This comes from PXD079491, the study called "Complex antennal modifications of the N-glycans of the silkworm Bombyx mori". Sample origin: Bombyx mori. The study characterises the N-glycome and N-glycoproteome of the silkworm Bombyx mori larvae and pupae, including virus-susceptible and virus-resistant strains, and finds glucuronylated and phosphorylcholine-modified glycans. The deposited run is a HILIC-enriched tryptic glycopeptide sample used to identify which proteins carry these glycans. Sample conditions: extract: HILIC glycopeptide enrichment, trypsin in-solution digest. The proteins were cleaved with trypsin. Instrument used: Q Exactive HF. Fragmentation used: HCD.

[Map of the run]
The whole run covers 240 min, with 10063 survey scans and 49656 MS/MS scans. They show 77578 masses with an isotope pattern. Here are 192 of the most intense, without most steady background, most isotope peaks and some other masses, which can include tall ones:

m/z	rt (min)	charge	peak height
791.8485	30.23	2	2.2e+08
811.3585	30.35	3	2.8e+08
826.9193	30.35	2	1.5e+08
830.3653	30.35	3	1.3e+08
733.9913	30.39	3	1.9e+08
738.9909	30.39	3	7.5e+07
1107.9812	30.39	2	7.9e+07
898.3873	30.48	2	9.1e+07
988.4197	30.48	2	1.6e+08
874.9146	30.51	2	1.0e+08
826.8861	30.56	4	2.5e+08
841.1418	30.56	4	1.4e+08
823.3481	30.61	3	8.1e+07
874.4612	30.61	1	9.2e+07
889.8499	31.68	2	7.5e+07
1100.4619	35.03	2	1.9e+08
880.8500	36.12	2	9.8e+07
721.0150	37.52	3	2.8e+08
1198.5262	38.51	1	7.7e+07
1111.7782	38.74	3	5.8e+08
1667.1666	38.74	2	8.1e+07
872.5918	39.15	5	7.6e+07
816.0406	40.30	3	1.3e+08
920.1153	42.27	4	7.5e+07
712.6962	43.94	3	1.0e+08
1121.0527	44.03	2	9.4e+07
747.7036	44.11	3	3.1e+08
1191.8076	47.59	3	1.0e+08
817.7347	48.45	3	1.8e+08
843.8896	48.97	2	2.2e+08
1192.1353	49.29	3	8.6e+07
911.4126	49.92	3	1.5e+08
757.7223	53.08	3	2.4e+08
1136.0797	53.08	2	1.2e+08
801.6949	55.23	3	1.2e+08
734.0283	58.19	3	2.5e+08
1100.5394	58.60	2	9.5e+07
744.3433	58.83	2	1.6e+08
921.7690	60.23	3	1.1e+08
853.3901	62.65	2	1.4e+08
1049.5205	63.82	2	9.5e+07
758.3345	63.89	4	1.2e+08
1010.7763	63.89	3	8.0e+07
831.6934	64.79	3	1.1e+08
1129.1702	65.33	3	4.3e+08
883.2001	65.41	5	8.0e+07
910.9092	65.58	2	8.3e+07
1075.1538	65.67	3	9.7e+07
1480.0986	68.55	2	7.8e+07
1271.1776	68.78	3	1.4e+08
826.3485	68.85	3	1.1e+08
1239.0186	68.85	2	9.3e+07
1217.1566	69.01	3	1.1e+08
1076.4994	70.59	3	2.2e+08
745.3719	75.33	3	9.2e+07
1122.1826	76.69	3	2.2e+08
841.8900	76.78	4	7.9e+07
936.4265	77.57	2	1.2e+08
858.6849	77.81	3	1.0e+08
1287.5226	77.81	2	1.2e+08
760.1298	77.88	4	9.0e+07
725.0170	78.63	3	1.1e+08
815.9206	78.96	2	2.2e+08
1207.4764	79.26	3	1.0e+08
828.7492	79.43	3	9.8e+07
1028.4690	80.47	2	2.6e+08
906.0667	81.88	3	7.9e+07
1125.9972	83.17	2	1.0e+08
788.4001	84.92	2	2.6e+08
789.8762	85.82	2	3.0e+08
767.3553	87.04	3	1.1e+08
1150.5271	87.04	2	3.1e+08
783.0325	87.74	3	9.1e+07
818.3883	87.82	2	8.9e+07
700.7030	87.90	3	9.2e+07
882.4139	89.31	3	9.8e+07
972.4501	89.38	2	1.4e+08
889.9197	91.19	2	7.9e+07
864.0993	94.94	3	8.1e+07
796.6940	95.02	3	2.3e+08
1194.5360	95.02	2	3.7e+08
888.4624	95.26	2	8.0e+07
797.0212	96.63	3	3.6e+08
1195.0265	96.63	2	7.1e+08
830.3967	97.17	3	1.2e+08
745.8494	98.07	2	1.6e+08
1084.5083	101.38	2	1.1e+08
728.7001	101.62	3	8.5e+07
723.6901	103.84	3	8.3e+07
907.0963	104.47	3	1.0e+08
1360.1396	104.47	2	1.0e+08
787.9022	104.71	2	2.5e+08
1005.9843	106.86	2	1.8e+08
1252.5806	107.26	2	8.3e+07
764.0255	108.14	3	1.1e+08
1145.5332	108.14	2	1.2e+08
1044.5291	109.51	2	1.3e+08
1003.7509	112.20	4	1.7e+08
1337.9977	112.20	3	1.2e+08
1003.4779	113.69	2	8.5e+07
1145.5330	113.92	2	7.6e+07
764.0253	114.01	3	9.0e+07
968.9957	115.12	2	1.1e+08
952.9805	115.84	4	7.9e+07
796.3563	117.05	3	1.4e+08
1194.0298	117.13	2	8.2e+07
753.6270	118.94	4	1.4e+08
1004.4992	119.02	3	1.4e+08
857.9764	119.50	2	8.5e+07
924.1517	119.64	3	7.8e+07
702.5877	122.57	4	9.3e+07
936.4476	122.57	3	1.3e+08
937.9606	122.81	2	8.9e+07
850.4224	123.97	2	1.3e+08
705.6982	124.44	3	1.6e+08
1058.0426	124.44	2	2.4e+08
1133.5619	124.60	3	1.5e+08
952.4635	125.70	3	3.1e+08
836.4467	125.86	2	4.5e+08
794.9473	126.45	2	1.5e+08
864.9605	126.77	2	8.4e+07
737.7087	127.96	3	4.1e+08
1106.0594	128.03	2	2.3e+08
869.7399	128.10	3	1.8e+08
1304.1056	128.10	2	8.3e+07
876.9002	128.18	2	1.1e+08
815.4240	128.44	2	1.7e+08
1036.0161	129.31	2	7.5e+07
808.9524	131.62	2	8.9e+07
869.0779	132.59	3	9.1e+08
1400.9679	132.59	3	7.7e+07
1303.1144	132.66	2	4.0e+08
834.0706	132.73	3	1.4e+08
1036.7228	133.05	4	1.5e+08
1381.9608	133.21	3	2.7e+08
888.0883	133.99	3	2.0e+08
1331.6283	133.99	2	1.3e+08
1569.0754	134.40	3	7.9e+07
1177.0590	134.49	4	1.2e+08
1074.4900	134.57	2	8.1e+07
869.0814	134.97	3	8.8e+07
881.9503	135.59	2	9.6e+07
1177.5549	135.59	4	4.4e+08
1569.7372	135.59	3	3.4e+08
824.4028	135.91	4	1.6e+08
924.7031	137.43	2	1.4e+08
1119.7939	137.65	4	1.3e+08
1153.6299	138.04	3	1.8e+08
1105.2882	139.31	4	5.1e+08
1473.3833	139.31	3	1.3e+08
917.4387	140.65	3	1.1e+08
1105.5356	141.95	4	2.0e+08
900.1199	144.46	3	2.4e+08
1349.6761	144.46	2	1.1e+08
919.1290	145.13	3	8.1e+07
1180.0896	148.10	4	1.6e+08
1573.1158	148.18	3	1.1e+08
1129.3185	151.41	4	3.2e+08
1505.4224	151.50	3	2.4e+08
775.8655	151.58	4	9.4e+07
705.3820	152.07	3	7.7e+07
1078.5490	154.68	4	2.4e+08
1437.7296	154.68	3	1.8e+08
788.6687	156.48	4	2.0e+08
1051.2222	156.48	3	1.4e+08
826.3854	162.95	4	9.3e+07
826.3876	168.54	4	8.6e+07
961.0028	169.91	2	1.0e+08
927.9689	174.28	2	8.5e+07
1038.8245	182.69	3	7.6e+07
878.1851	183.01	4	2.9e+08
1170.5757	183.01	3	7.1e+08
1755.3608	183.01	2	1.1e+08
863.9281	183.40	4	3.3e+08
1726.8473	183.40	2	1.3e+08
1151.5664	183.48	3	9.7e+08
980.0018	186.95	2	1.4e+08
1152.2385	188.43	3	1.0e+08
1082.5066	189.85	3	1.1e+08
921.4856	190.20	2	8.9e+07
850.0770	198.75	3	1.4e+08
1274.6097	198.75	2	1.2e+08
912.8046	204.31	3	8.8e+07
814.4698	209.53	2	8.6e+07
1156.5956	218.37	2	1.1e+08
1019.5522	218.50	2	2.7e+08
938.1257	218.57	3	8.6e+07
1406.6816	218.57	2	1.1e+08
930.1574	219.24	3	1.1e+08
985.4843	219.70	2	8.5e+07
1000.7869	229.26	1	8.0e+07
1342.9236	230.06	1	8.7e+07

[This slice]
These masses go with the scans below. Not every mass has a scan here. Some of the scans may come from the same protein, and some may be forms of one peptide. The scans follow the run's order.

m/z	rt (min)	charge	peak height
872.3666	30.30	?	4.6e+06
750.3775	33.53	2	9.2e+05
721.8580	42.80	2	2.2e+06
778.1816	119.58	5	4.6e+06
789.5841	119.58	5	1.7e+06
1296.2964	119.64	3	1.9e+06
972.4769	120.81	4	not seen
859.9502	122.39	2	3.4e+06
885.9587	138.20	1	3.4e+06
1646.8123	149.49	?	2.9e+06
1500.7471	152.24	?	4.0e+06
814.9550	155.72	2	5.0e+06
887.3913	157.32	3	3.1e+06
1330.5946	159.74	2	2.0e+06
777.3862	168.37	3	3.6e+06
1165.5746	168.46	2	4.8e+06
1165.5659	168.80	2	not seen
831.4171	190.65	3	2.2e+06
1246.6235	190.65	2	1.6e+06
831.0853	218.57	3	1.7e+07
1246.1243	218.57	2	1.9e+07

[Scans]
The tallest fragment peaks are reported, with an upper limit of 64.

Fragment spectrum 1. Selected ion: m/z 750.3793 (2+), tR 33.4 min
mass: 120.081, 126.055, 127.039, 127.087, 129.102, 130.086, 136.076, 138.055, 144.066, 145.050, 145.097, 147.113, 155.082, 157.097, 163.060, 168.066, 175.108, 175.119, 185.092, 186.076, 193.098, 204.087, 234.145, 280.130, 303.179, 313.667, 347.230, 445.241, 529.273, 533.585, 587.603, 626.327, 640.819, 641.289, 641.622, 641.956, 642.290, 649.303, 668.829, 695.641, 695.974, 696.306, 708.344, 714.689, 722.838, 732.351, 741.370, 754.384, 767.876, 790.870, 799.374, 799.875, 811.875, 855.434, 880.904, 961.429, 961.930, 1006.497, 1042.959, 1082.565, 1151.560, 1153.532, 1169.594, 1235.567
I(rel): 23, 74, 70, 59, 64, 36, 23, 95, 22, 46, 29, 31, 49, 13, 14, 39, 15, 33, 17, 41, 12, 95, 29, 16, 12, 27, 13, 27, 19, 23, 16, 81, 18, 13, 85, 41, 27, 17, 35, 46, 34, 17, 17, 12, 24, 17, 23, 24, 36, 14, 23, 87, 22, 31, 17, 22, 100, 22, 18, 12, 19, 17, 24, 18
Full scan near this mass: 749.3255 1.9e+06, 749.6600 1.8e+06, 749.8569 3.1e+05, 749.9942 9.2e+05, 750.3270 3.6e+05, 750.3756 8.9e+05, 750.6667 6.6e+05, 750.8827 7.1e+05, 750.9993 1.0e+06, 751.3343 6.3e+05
Putative IDs:
#1 TTQSNLHQQDLSK: 0.90
From: protein-synthesizing GTPase (eIF2g, Q684K3)
Interpreted peaks: y1 147.113, y2 234.145, y3 347.230, y7 855.434, y9 1082.565, y10 1169.594, b10 1153.532, y1-H2O 129.102, y1-NH3 130.086, y11-NH3++ 640.819, b2-H2O 185.092, a2 175.108, prec-H2O++ 741.370

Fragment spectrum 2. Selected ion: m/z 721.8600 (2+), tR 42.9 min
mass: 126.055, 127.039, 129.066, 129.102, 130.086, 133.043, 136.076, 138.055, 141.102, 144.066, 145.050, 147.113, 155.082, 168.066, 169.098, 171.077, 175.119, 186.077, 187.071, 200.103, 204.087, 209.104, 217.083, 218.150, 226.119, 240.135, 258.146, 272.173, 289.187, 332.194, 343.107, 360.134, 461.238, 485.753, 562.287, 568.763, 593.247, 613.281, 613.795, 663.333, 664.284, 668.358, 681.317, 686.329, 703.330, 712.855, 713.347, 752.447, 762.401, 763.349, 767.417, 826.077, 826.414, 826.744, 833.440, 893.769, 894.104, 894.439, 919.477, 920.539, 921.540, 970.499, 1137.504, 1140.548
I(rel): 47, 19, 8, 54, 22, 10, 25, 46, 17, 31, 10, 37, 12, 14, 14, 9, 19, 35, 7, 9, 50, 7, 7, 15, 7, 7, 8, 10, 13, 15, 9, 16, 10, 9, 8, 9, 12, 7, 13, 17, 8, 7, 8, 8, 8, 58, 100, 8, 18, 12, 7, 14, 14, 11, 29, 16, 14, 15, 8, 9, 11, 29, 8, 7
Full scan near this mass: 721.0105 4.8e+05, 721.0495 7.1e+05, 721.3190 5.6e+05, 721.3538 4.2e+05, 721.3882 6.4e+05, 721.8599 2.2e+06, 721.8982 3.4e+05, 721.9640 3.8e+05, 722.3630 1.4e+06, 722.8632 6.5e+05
Putative IDs:
#1 QAC(cam)IHAVTGTDAAK: 0.99
From: Apolipophorins (A0A8R2AHC4)
Interpreted peaks: y1 147.113, y2 218.150, y3 289.187, y6 562.287, y7 663.333, y8 762.401, y9 833.440, y10 970.499, y10++ 485.753, b2 200.103, b3 360.134, b6 681.317, b12++ 613.281, y1-H2O 129.102, y1-NH3 130.086, y12-NH3++ 613.795, b3-NH3 343.107, b5-NH3 593.247, b6-NH3 664.284, b11-NH3 1137.504, b11-H2O++ 568.763, prec-H2O++ 712.855, prec-NH3++ 713.347, internal DA 187.071, internal HA 209.104, internal TD 217.083, internal VTG-H2O 240.135, internal VTG 258.146, immonium C(cam) 133.043

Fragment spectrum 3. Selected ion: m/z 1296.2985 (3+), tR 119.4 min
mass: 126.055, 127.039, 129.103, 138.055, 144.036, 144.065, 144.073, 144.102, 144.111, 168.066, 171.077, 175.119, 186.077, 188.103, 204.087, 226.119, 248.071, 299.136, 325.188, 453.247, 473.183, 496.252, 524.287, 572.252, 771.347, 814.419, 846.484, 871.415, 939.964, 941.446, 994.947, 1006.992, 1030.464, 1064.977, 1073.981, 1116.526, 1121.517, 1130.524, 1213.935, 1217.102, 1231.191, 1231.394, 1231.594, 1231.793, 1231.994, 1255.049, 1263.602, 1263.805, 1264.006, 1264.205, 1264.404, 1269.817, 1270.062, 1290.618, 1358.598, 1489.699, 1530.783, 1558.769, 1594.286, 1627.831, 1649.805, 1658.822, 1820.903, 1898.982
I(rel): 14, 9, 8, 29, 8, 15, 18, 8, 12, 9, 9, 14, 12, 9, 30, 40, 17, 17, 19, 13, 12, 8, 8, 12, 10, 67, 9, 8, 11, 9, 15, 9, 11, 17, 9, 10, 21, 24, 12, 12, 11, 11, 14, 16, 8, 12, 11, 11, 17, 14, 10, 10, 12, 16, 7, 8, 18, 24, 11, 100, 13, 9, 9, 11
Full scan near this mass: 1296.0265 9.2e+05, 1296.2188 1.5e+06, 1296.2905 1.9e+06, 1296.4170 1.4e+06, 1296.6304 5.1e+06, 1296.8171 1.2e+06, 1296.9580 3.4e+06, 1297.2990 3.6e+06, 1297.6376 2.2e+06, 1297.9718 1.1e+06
Putative IDs:
#1 SC(cam)PQVQAPEHSHHQLHDASLPPAC(cam)EQVFGGISPLR: 0.90
From: Apolipophorins (A0A8R2AHC4)
Interpreted peaks: y1 175.119, y8 846.484, y14 1530.783, y15 1627.831, y15++ 814.419, y18 1898.982, y28++ 1558.769, y29++ 1594.286, y33+++ 1213.935, b2 248.071, b4 473.183, b5 572.252, b7 771.347, b12 1358.598, b17++ 994.947, b18++ 1030.464, b19++ 1073.981, b20++ 1130.524, y30-NH3++ 1649.805, b19-H2O++ 1064.977, b20-H2O++ 1121.517, prec-NH3+++ 1290.618, internal PQ 226.119, internal PQV 325.188, internal PQVQ 453.247, internal PQVQA 524.287

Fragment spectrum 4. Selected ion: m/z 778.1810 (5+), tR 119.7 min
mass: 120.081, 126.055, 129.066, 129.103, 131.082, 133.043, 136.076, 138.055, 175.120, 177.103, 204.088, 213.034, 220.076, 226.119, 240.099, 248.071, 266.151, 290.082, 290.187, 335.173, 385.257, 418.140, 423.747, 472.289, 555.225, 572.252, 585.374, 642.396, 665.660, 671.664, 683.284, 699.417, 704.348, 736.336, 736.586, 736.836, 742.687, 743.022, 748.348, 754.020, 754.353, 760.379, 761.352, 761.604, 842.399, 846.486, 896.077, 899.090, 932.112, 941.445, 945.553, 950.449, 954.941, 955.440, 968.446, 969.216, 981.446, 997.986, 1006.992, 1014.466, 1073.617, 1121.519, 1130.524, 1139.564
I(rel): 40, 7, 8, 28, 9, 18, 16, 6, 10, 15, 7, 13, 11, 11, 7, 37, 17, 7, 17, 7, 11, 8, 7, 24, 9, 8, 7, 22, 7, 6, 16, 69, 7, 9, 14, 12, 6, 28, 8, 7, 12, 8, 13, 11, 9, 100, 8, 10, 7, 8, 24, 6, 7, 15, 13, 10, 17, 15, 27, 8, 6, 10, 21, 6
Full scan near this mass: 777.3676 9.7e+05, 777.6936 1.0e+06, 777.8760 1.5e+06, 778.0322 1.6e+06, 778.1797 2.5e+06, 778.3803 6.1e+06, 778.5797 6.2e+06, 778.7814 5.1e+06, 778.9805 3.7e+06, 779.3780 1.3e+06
Same neutral mass as scan 3, at another charge and at about the same time. Recurring here: scan 3's b2, b5, b20++, y1 and y8.
Putative IDs:
#1 SC(cam)PQVQAPEHSHHQLHDASLPPAC(cam)EQVFGGISPLR: 0.90
From: Apolipophorins (A0A8R2AHC4)
Interpreted peaks: y1 175.120, y3 385.257, y4 472.289, y5 585.374, y6 642.396, y7 699.417, y8 846.486, y8++ 423.747, y9 945.553, y10 1073.617, b2 248.071, b5 572.252, b20++ 1130.524, b20+++ 754.020, b23+++ 842.399, b26+++ 981.446, b27+++ 1014.466, b5-NH3 555.225, b6-NH3 683.284, b20-H2O++ 1121.519, a2 220.076, internal PQ 226.119, internal PPA 266.151, internal C(cam)E 290.082, internal C(cam)EQ 418.140, immonium F 120.081, immonium C(cam) 133.043, b20+++ iso1 754.353

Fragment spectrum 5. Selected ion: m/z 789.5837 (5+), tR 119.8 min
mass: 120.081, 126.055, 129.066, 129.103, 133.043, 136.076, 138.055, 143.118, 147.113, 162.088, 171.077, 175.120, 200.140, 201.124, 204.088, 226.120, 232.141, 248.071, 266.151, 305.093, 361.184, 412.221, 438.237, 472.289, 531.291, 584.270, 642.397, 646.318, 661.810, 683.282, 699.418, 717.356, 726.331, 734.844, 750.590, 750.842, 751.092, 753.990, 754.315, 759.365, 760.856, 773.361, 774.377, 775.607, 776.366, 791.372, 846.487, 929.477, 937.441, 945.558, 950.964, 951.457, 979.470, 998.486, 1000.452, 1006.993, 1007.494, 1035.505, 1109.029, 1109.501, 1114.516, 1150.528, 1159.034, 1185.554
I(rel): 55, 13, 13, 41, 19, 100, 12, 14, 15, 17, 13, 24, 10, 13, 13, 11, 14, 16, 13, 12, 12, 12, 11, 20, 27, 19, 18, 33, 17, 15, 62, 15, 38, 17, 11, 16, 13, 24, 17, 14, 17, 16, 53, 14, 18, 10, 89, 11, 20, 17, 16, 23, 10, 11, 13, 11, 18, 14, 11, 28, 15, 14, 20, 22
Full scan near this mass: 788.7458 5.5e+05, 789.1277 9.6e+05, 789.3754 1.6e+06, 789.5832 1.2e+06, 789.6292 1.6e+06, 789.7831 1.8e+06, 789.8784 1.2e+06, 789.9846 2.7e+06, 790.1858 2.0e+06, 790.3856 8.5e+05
Putative IDs:
#1 SC(cam)PQVQAPEHSH(cam)HQLHDASLPPAC(cam)EQVFGGISPLR: 0.10
#2 SC(cam)PQVQAPEHSHH(cam)QLHDASLPPAC(cam)EQVFGGISPLR: 0.10
#3 SC(cam)PQVQAPEH(cam)SHHQLHDASLPPAC(cam)EQVFGGISPLR: 0.10
#4 SC(cam)PQVQAPEHSHHQLH(cam)DASLPPAC(cam)EQVFGGISPLR: 0.10
From: Apolipophorins (A0A8R2AHC4), if the peptide is right
Interpreted peaks for the leading candidate: y1 175.120, y4 472.289, y6 642.397, y7 699.418, y8 846.487, y9 945.558, b2 248.071, b20++ 1159.034, b26+++ 1000.452, b6-NH3 683.282, b7-NH3 754.315, b20-NH3++ 1150.528, internal PPA 266.151, immonium F 120.081, immonium C(cam) 133.043

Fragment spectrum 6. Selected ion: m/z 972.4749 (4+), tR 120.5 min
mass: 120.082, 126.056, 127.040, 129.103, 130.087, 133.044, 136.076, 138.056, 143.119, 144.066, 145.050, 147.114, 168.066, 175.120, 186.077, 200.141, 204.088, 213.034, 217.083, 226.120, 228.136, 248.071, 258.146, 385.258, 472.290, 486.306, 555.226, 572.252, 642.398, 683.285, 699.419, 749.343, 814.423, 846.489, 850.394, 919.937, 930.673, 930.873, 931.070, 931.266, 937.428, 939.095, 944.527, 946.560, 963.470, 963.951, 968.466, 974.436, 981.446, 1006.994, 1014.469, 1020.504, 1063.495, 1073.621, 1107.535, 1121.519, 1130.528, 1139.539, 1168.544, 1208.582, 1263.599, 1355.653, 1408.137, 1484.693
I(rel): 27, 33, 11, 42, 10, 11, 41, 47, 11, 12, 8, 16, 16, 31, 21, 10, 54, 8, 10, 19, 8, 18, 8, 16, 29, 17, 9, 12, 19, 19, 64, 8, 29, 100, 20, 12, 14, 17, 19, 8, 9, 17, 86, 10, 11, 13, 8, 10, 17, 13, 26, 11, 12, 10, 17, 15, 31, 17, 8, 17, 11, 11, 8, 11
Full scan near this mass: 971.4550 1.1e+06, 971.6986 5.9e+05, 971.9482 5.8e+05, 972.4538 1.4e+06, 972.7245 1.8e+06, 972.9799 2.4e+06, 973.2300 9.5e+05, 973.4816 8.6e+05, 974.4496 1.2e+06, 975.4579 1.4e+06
The same neutral mass as scan 4, at another charge. The peaks in common include scan 4's b27+++, y1, y3, y4, y6, y7, y8 and y10.
Putative IDs:
#1 SC(cam)PQVQAPEHSHHQLHDASLPPAC(cam)EQVFGGISPLR: 0.90
From: Apolipophorins (A0A8R2AHC4)
Interpreted peaks: y1 175.120, y3 385.258, y4 472.290, y6 642.398, y7 699.419, y8 846.489, y10 1073.621, y15++ 814.423, b2 248.071, b5 572.252, b16++ 937.428, b20++ 1130.528, b26+++ 981.446, b27+++ 1014.469, b28+++ 1063.495, y4-NH3++ 228.136, b5-NH3 555.226, b6-NH3 683.285, b8-H2O 850.394, b20-H2O++ 1121.519, internal PQ 226.120, internal GIS 258.146, immonium F 120.082, immonium C(cam) 133.044

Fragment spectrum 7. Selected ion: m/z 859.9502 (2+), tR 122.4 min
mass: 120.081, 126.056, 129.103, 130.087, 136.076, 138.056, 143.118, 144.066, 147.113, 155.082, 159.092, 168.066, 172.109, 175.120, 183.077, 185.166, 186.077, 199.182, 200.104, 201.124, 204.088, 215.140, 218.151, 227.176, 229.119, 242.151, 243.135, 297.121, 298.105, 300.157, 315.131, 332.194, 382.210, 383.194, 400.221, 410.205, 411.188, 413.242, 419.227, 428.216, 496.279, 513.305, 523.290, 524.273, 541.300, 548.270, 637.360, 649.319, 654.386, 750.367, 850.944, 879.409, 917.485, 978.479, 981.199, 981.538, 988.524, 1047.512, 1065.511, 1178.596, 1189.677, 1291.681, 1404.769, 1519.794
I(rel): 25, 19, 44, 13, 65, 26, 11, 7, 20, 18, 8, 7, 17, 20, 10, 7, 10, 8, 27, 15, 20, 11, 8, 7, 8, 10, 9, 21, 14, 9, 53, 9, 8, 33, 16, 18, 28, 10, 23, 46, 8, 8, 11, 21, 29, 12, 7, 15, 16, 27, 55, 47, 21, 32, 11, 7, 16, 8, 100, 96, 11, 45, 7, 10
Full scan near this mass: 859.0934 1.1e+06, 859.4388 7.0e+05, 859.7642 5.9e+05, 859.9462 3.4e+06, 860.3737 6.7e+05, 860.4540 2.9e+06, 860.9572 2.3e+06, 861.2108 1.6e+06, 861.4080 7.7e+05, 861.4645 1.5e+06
Putative IDs:
#1 QADIILSVETTESNAK: 0.99
From: Apolipophorins (A0A8R2AHC4)
Interpreted peaks: y1 147.113, y2 218.151, y3 332.194, y4 419.227, y5 548.270, y6 649.319, y7 750.367, y8 879.409, y9 978.479, y10 1065.511, y11 1178.596, y12 1291.681, y13 1404.769, y14 1519.794, b2 200.104, b3 315.131, b4 428.216, b5 541.300, b6 654.386, y1-H2O 129.103, y1-NH3 130.087, y2-NH3 201.124, b2-NH3 183.077, b3-H2O 297.121, b3-NH3 298.105, b4-H2O 410.205, b4-NH3 411.188, b5-H2O 523.290, b5-NH3 524.273, b6-NH3 637.360, a2 172.109, a4 400.221, a5 513.305, prec-H2O++ 850.944, internal II-CO 199.182, internal II 227.176, internal DI 229.119, internal ADI 300.157, internal ADII 413.242

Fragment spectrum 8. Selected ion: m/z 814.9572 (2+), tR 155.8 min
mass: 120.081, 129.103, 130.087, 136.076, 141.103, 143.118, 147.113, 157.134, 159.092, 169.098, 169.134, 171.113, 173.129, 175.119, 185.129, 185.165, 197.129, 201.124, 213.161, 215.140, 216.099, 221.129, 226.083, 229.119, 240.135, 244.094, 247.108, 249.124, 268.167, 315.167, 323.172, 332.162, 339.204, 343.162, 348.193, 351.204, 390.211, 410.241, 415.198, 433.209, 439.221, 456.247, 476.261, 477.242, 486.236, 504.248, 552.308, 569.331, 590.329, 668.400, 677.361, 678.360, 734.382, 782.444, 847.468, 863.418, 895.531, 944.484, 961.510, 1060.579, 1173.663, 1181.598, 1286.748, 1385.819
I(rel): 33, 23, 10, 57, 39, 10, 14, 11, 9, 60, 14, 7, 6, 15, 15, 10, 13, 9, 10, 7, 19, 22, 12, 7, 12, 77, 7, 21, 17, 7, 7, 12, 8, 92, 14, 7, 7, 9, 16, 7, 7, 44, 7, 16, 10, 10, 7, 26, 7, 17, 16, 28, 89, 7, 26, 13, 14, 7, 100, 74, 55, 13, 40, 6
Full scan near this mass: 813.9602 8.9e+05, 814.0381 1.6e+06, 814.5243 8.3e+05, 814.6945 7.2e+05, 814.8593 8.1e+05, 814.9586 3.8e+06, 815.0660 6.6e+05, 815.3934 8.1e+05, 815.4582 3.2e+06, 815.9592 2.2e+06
Putative IDs:
#1 NEVLLVNIGSLSTGGR: 0.99
From: protein-synthesizing GTPase (eIF2g, Q684K3)
Interpreted peaks: y1 175.119, y4 390.211, y5 477.242, y6 590.329, y7 677.361, y8 734.382, y9 847.468, y10 961.510, y11 1060.579, y12 1173.663, y13 1286.748, y14 1385.819, b2 244.094, b3 343.162, b4 456.247, b5 569.331, b6 668.400, b7 782.444, b8 895.531, y10-NH3 944.484, b2-H2O 226.083, b4-NH3 439.221, b5-NH3 552.308, a2 216.099, a3 315.167, internal IG-CO 143.118, internal IG 171.113, internal SL-CO 173.129, internal VL-CO 185.165, internal SL 201.124, internal VL 213.161, internal EV 229.119

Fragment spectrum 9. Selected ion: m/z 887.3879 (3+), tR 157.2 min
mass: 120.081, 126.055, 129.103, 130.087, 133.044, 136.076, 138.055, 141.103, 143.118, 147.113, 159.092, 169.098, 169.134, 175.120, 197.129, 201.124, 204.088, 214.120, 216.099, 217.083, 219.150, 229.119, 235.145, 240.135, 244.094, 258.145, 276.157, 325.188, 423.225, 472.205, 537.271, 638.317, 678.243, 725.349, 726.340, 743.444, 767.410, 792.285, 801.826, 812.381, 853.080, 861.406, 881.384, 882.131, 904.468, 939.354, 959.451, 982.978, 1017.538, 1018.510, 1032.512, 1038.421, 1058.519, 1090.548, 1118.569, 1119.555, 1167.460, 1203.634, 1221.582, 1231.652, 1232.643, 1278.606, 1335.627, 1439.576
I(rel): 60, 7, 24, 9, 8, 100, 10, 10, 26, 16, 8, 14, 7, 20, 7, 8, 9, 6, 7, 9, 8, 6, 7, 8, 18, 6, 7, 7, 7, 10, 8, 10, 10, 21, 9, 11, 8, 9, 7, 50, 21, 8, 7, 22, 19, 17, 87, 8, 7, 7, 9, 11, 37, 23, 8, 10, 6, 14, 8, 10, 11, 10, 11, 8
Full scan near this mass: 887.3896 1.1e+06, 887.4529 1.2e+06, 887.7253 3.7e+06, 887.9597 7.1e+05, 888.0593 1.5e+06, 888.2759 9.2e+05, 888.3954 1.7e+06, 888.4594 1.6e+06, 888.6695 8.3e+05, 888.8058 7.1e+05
Putative IDs:
#1 TDDSC(cam)VNFVEGTGGYVFSSTNFEK: 0.99
From: Apolipophorins (A0A8R2AHC4)
Interpreted peaks: y1 147.113, y2 276.157, y3 423.225, y4 537.271, y5 638.317, y6 725.349, y7 812.381, y8 959.451, y9 1058.519, y10 1221.582, y11 1278.606, y12 1335.627, y16++ 861.406, b2 217.083, b6 678.243, b7 792.285, b8 939.354, b9 1038.421, b10 1167.460, b14 1439.576, y1-H2O 129.103, y1-NH3 130.087, y2-H2O 258.145, prec-H2O+++ 881.384, internal VE-CO 201.124, internal VN 214.120, internal TN 216.099, internal VE 229.119, immonium F 120.081, immonium C(cam) 133.044, immonium Y 136.076

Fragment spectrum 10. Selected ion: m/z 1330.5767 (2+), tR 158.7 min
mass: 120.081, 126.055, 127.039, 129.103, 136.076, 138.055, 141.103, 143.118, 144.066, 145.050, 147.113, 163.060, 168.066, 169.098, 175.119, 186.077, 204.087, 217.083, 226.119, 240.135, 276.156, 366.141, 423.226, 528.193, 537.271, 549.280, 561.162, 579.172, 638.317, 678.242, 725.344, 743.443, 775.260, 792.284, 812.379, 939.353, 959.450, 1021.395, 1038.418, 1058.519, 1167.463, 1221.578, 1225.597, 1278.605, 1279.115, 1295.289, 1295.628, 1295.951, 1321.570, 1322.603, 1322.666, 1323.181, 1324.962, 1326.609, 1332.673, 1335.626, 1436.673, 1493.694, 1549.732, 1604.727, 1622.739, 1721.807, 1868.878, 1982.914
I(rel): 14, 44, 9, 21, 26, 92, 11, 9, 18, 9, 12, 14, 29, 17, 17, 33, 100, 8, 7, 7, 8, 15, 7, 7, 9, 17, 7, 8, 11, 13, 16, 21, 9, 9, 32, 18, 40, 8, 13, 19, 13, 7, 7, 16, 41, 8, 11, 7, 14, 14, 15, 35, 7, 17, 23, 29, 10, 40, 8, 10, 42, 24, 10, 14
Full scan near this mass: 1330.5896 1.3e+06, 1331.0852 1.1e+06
Same neutral mass as scan 9, at another charge. The peaks in common include that scan's y5, y6, y7, y8, y9, y10, y11 and y12.
Putative IDs:
#1 TDDSC(cam)VNFVEGTGGYVFSSTNFEK: 0.99
From: Apolipophorins (A0A8R2AHC4)
Interpreted peaks: y1 147.113, y2 276.156, y3 423.226, y4 537.271, y5 638.317, y6 725.344, y7 812.379, y8 959.450, y9 1058.519, y10 1221.578, y11 1278.605, y12 1335.626, y13 1436.673, y14 1493.694, y15 1622.739, y16 1721.807, y17 1868.878, y18 1982.914, b2 217.083, b5 579.172, b6 678.242, b7 792.284, b8 939.353, b9 1038.418, b10 1167.463, y1-H2O 129.103, y15-H2O 1604.727, b5-H2O 561.162, b7-NH3 775.260, b9-NH3 1021.395, prec-H2O++ 1321.570, immonium F 120.081, immonium Y 136.076

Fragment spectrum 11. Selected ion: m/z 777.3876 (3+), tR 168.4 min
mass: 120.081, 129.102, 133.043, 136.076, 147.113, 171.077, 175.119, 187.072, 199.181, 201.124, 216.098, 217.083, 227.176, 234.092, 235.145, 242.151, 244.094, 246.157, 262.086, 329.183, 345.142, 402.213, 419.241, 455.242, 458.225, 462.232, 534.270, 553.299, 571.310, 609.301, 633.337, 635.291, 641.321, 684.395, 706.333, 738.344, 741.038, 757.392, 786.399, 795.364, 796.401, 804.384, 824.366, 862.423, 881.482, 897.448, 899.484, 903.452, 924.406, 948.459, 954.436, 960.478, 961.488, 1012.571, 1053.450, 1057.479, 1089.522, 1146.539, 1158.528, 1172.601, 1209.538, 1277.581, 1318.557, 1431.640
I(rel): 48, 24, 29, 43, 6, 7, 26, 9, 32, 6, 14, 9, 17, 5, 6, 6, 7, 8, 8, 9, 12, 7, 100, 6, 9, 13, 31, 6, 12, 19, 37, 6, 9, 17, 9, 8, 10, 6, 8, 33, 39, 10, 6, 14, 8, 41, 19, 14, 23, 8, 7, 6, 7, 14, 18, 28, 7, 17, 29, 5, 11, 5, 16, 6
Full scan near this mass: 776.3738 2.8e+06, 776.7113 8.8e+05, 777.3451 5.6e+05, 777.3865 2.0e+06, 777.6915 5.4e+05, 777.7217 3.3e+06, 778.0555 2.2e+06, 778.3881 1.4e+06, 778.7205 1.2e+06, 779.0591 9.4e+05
Putative IDs:
#1 LLSEQLSQLC(cam)TC(cam)TYVDPFR: 0.99
From: Apolipophorins (A0A8R2AHC4)
Interpreted peaks: y1 175.119, y3 419.241, y4 534.270, y5 633.337, y6 796.401, y7 897.448, y8 1057.479, y9 1158.528, y10 1318.557, y11 1431.640, b2 227.176, b5 571.310, b6 684.395, b8 899.484, b9 1012.571, b10 1172.601, y3-NH3 402.213, b5-H2O 553.299, b8-H2O 881.482, a2 199.181, internal LS 201.124, internal SQ 216.098, internal SE 217.083, internal C(cam)T-CO 234.092, internal QL 242.151, internal C(cam)T 262.086, internal QLS 329.183, internal SEQ 345.142, internal LSEQ 458.225, immonium F 120.081, immonium C(cam) 133.043, immonium Y 136.076

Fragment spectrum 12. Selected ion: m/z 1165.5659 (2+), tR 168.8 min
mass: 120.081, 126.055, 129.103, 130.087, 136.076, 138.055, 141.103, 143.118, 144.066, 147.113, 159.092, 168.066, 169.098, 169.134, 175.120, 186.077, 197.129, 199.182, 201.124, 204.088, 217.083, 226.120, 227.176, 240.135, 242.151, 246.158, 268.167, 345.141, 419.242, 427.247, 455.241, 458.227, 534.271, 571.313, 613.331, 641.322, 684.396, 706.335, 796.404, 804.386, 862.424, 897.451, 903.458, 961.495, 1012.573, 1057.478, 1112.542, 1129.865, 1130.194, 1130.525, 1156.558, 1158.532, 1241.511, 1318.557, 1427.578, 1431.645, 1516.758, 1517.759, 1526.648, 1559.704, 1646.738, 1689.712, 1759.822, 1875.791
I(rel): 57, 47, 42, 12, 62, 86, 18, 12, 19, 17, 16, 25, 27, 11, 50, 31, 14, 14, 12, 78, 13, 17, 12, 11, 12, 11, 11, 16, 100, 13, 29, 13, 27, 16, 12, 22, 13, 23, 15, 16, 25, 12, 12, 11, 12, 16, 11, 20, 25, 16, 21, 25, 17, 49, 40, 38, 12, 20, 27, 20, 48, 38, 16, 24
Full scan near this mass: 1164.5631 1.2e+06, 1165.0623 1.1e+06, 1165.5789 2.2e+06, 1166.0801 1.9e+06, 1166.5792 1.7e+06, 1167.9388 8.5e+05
The same neutral mass as scan 11, at another charge and at about the same time. Shared peaks include that scan's y3, y4, y6, y7, y8, y9, y10 and y11.
Putative IDs:
#1 LLSEQLSQLC(cam)TC(cam)TYVDPFR: 0.99
From: Apolipophorins (A0A8R2AHC4)
Interpreted peaks: y1 175.120, y3 419.242, y4 534.271, y6 796.404, y7 897.451, y8 1057.478, y9 1158.532, y10 1318.557, y11 1431.645, y12 1559.704, y13 1646.738, y14 1759.822, b2 227.176, b5 571.313, b6 684.396, b9 1012.573, a2 199.182, prec-H2O++ 1156.558, internal SEQ 345.141, internal LSEQ 458.227, immonium F 120.081, immonium Y 136.076

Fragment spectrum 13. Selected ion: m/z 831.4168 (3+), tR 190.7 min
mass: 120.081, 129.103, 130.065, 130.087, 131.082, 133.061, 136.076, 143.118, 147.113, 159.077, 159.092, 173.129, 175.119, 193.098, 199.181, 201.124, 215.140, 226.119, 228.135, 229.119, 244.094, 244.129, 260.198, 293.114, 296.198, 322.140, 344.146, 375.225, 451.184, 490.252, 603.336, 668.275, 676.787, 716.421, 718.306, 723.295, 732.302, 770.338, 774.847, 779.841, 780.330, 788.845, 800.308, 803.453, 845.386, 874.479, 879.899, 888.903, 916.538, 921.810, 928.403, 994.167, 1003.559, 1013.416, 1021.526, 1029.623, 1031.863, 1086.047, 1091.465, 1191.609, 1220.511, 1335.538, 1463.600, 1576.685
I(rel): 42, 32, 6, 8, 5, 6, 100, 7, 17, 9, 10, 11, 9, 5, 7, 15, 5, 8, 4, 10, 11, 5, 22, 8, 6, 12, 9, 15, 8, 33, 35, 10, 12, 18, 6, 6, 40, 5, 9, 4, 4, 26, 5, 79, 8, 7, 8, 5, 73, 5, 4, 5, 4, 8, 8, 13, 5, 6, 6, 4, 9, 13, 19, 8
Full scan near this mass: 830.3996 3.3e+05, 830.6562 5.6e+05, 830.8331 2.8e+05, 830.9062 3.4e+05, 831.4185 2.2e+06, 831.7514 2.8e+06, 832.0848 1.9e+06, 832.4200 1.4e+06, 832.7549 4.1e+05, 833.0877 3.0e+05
Putative IDs:
#1 TGYESFDKYEDQIISIIN(deam)DLK: 0.99
From: Apolipophorins (A0A8R2AHC4)
Interpreted peaks: y1 147.113, y2 260.198, y3 375.225, y4 490.252, y5 603.336, y6 716.421, y7 803.453, y8 916.538, y9 1029.623, y17++ 1021.526, y18++ 1086.047, b2 159.077, b3 322.140, b4 451.184, b7 800.308, b8 928.403, b9 1091.465, b10 1220.511, b11 1335.538, b11++ 668.275, b12 1463.600, b12++ 732.302, b13 1576.685, b13++ 788.845, b14++ 845.386, b15++ 888.903, y1-H2O 129.103, y1-NH3 130.087, b12-H2O++ 723.295, b13-H2O++ 779.841, b13-NH3++ 780.330, b15-H2O++ 879.899, a2 131.082, internal IS-CO 173.129, internal IS 201.124, internal IN(deam) 229.119, internal DQ 244.094, internal DK 244.129, internal YE 293.114, internal IN(deam)D 344.146, immonium F 120.081, immonium Y 136.076

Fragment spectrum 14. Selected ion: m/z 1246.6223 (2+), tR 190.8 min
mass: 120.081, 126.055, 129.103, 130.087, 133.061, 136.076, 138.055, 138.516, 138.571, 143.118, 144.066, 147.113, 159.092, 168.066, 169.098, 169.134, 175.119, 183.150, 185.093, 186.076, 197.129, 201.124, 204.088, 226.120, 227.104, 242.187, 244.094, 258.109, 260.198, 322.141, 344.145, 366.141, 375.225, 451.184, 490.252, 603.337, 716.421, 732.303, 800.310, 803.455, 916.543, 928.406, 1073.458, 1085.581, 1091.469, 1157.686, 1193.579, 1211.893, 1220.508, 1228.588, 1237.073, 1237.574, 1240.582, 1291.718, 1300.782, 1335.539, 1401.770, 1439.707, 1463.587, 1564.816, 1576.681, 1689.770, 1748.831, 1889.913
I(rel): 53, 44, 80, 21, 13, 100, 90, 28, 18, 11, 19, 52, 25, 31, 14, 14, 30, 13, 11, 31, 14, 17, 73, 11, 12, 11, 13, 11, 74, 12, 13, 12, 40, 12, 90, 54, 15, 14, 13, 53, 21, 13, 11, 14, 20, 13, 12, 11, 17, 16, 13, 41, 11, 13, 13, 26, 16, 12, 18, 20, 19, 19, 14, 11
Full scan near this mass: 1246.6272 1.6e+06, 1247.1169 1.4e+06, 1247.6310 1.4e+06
Same neutral mass as scan 13, in a different charge state and at about the same time. Shared peaks include scan 13's y1, y2, y3, y4, y5, y6, y7 and y8.
Putative IDs:
#1 TGYESFDKYEDQIISIIN(deam)DLK: 0.99
From: Apolipophorins (A0A8R2AHC4)
Interpreted peaks: y1 147.113, y2 260.198, y3 375.225, y4 490.252, y5 603.337, y6 716.421, y7 803.455, y8 916.543, y10 1157.686, y13 1564.816, b3 322.141, b4 451.184, b7 800.310, b8 928.406, b9 1091.469, b10 1220.508, b11 1335.539, b12 1463.587, b12++ 732.303, b13 1576.681, b14 1689.770, y1-H2O 129.103, y1-NH3 130.087, y2-H2O 242.187, b9-H2O 1073.458, internal IS 201.124, internal DQ 244.094, internal IN(deam)D 344.145, immonium F 120.081, immonium Y 136.076

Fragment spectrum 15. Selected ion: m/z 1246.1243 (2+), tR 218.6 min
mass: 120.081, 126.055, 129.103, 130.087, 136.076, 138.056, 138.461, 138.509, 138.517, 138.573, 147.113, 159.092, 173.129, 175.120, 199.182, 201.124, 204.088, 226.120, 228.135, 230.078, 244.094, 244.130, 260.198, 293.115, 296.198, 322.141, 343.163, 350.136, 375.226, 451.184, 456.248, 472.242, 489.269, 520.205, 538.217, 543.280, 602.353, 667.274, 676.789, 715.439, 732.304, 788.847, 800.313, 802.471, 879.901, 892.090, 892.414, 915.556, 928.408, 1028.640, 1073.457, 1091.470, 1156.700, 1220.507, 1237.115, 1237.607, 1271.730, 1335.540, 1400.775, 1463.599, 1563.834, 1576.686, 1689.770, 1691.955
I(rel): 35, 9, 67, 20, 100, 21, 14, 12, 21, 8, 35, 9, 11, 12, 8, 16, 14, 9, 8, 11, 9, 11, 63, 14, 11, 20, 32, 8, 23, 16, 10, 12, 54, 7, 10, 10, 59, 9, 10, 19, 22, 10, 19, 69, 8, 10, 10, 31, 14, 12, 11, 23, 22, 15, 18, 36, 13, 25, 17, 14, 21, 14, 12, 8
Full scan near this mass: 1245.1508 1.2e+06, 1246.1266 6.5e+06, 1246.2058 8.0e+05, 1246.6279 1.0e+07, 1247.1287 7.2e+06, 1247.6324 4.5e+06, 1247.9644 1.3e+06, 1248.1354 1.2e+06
Against scan 13, the neutral mass is about 0.99 Da lighter. Shared peaks include scan 13's b11, b12, b12++, b13, b13++, y1, y2 and y3. Moved by the same mass: that scan's y4 to 489.269, y5 to 602.353, y6 to 715.439, y7 to 802.471, y8 to 915.556.
Putative IDs:
#1 TGYESFDKYEDQIISIINDLK: 0.99
From: Apolipophorins (A0A8R2AHC4)
Interpreted peaks: y1 147.113, y2 260.198, y3 375.226, y4 489.269, y5 602.353, y6 715.439, y7 802.471, y8 915.556, y9 1028.640, y10 1156.700, y11 1271.730, y12 1400.775, y13 1563.834, b3 322.141, b4 451.184, b5 538.217, b7 800.313, b8 928.408, b9 1091.470, b10 1220.507, b11 1335.540, b12 1463.599, b12++ 732.304, b13 1576.686, b13++ 788.847, b14 1689.770, y1-H2O 129.103, y1-NH3 130.087, y4-NH3 472.242, b5-H2O 520.205, b6-H2O 667.274, b9-H2O 1073.457, b15-H2O++ 879.901, prec-H2O++ 1237.115, prec-NH3++ 1237.607, internal IS-CO 173.129, internal IS 201.124, internal IN 228.135, internal ND 230.078, internal DQ 244.094, internal DK 244.130, internal YE 293.115, internal IND 343.163, internal GYE 350.136, internal IIND 456.248, immonium F 120.081, immonium Y 136.076

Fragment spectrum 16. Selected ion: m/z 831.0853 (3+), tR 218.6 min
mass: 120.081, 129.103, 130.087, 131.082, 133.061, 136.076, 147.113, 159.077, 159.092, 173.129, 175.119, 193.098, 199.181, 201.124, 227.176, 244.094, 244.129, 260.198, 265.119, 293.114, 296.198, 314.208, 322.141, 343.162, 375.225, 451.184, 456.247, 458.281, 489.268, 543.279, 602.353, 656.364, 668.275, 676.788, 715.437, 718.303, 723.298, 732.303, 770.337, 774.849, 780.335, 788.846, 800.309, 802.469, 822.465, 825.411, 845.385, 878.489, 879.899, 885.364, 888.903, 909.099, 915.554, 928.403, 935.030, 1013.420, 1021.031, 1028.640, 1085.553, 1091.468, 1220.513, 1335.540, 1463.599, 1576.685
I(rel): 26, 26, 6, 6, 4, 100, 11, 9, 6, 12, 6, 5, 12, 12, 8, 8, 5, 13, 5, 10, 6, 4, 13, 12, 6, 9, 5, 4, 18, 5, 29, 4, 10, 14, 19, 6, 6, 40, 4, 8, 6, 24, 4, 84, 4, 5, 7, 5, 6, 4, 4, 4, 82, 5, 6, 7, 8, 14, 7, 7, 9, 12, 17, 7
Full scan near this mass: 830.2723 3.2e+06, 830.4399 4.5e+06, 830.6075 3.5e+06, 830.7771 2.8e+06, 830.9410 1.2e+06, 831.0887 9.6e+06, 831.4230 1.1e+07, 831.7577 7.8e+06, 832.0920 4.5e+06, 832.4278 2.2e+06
The same neutral mass as scan 15, at another charge and at about the same time. Shared peaks include scan 15's y2, y3, y4, y5, y6, y7, y8 and y9.
Putative IDs:
#1 TGYESFDKYEDQIISIINDLK: 0.99
From: Apolipophorins (A0A8R2AHC4)
Interpreted peaks: y1 147.113, y2 260.198, y3 375.225, y4 489.268, y5 602.353, y6 715.437, y7 802.469, y8 915.554, y8++ 458.281, y9 1028.640, y17++ 1021.031, y18++ 1085.553, b2 159.077, b3 322.141, b4 451.184, b7 800.309, b8 928.403, b9 1091.468, b10 1220.513, b11 1335.540, b11++ 668.275, b12 1463.599, b12++ 732.303, b13 1576.685, b13++ 788.846, b14++ 845.385, b15++ 888.903, y1-H2O 129.103, y1-NH3 130.087, b12-H2O++ 723.298, b13-NH3++ 780.335, b15-H2O++ 879.899, a2 131.082, prec-NH3+++ 825.411, internal IS-CO 173.129, internal II-CO 199.181, internal IS 201.124, internal II 227.176, internal DQ 244.094, internal DK 244.129, internal YE-CO 265.119, internal YE 293.114, internal IIS-H2O 296.198, internal IIS 314.208, internal IND 343.162, internal IIND 456.247, immonium F 120.081, immonium Y 136.076

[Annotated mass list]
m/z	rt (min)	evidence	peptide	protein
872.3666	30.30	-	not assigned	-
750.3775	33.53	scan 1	TTQSNLHQQDLSK	eIF2g
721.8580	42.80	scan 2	QAC(cam)IHAVTGTDAAK	Apolipophorins (A0A8R2AHC4)
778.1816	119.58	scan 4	SC(cam)PQVQAPEHSHHQLHDASLPPAC(cam)EQVFGGISPLR	Apolipophorins (A0A8R2AHC4)
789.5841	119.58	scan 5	SC(cam)PQVQAPEHSH(cam)HQLHDASLPPAC(cam)EQVFGGISPLR (only a guess)	Apolipophorins (A0A8R2AHC4), if the peptide is right
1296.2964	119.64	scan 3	SC(cam)PQVQAPEHSHHQLHDASLPPAC(cam)EQVFGGISPLR	Apolipophorins (A0A8R2AHC4)
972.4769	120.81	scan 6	SC(cam)PQVQAPEHSHHQLHDASLPPAC(cam)EQVFGGISPLR	Apolipophorins (A0A8R2AHC4)
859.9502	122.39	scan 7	QADIILSVETTESNAK	Apolipophorins (A0A8R2AHC4)
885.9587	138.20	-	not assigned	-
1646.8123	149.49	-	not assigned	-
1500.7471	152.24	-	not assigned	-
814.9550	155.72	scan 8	NEVLLVNIGSLSTGGR	eIF2g
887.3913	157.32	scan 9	TDDSC(cam)VNFVEGTGGYVFSSTNFEK	Apolipophorins (A0A8R2AHC4)
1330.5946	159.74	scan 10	TDDSC(cam)VNFVEGTGGYVFSSTNFEK	Apolipophorins (A0A8R2AHC4)
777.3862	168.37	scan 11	LLSEQLSQLC(cam)TC(cam)TYVDPFR	Apolipophorins (A0A8R2AHC4)
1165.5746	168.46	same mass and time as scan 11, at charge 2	LLSEQLSQLC(cam)TC(cam)TYVDPFR	Apolipophorins (A0A8R2AHC4)
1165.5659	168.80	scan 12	LLSEQLSQLC(cam)TC(cam)TYVDPFR	Apolipophorins (A0A8R2AHC4)
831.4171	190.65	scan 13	TGYESFDKYEDQIISIIN(deam)DLK	Apolipophorins (A0A8R2AHC4)
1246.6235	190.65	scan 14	TGYESFDKYEDQIISIIN(deam)DLK	Apolipophorins (A0A8R2AHC4)
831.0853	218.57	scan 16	TGYESFDKYEDQIISIINDLK	Apolipophorins (A0A8R2AHC4)
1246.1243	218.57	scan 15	TGYESFDKYEDQIISIINDLK	Apolipophorins (A0A8R2AHC4)

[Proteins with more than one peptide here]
- Scans 1 and 8: 2 peptides of protein-synthesizing GTPase (eIF2g, Q684K3). These scans cover residues 8-20 and 399-414 of its 468 residues.
- Scans 2, 3, 4, 6, 7, 9, 10, 11, 12, 13, 14, 15 and 16: 6 peptides of Apolipophorins (A0A8R2AHC4). These scans cover residues 2908-2942, 2955-2968, 3021-3036, 3105-3125, 3237-3260 and 3281-3299 of its 3317 residues. Scan 5 may belong here too.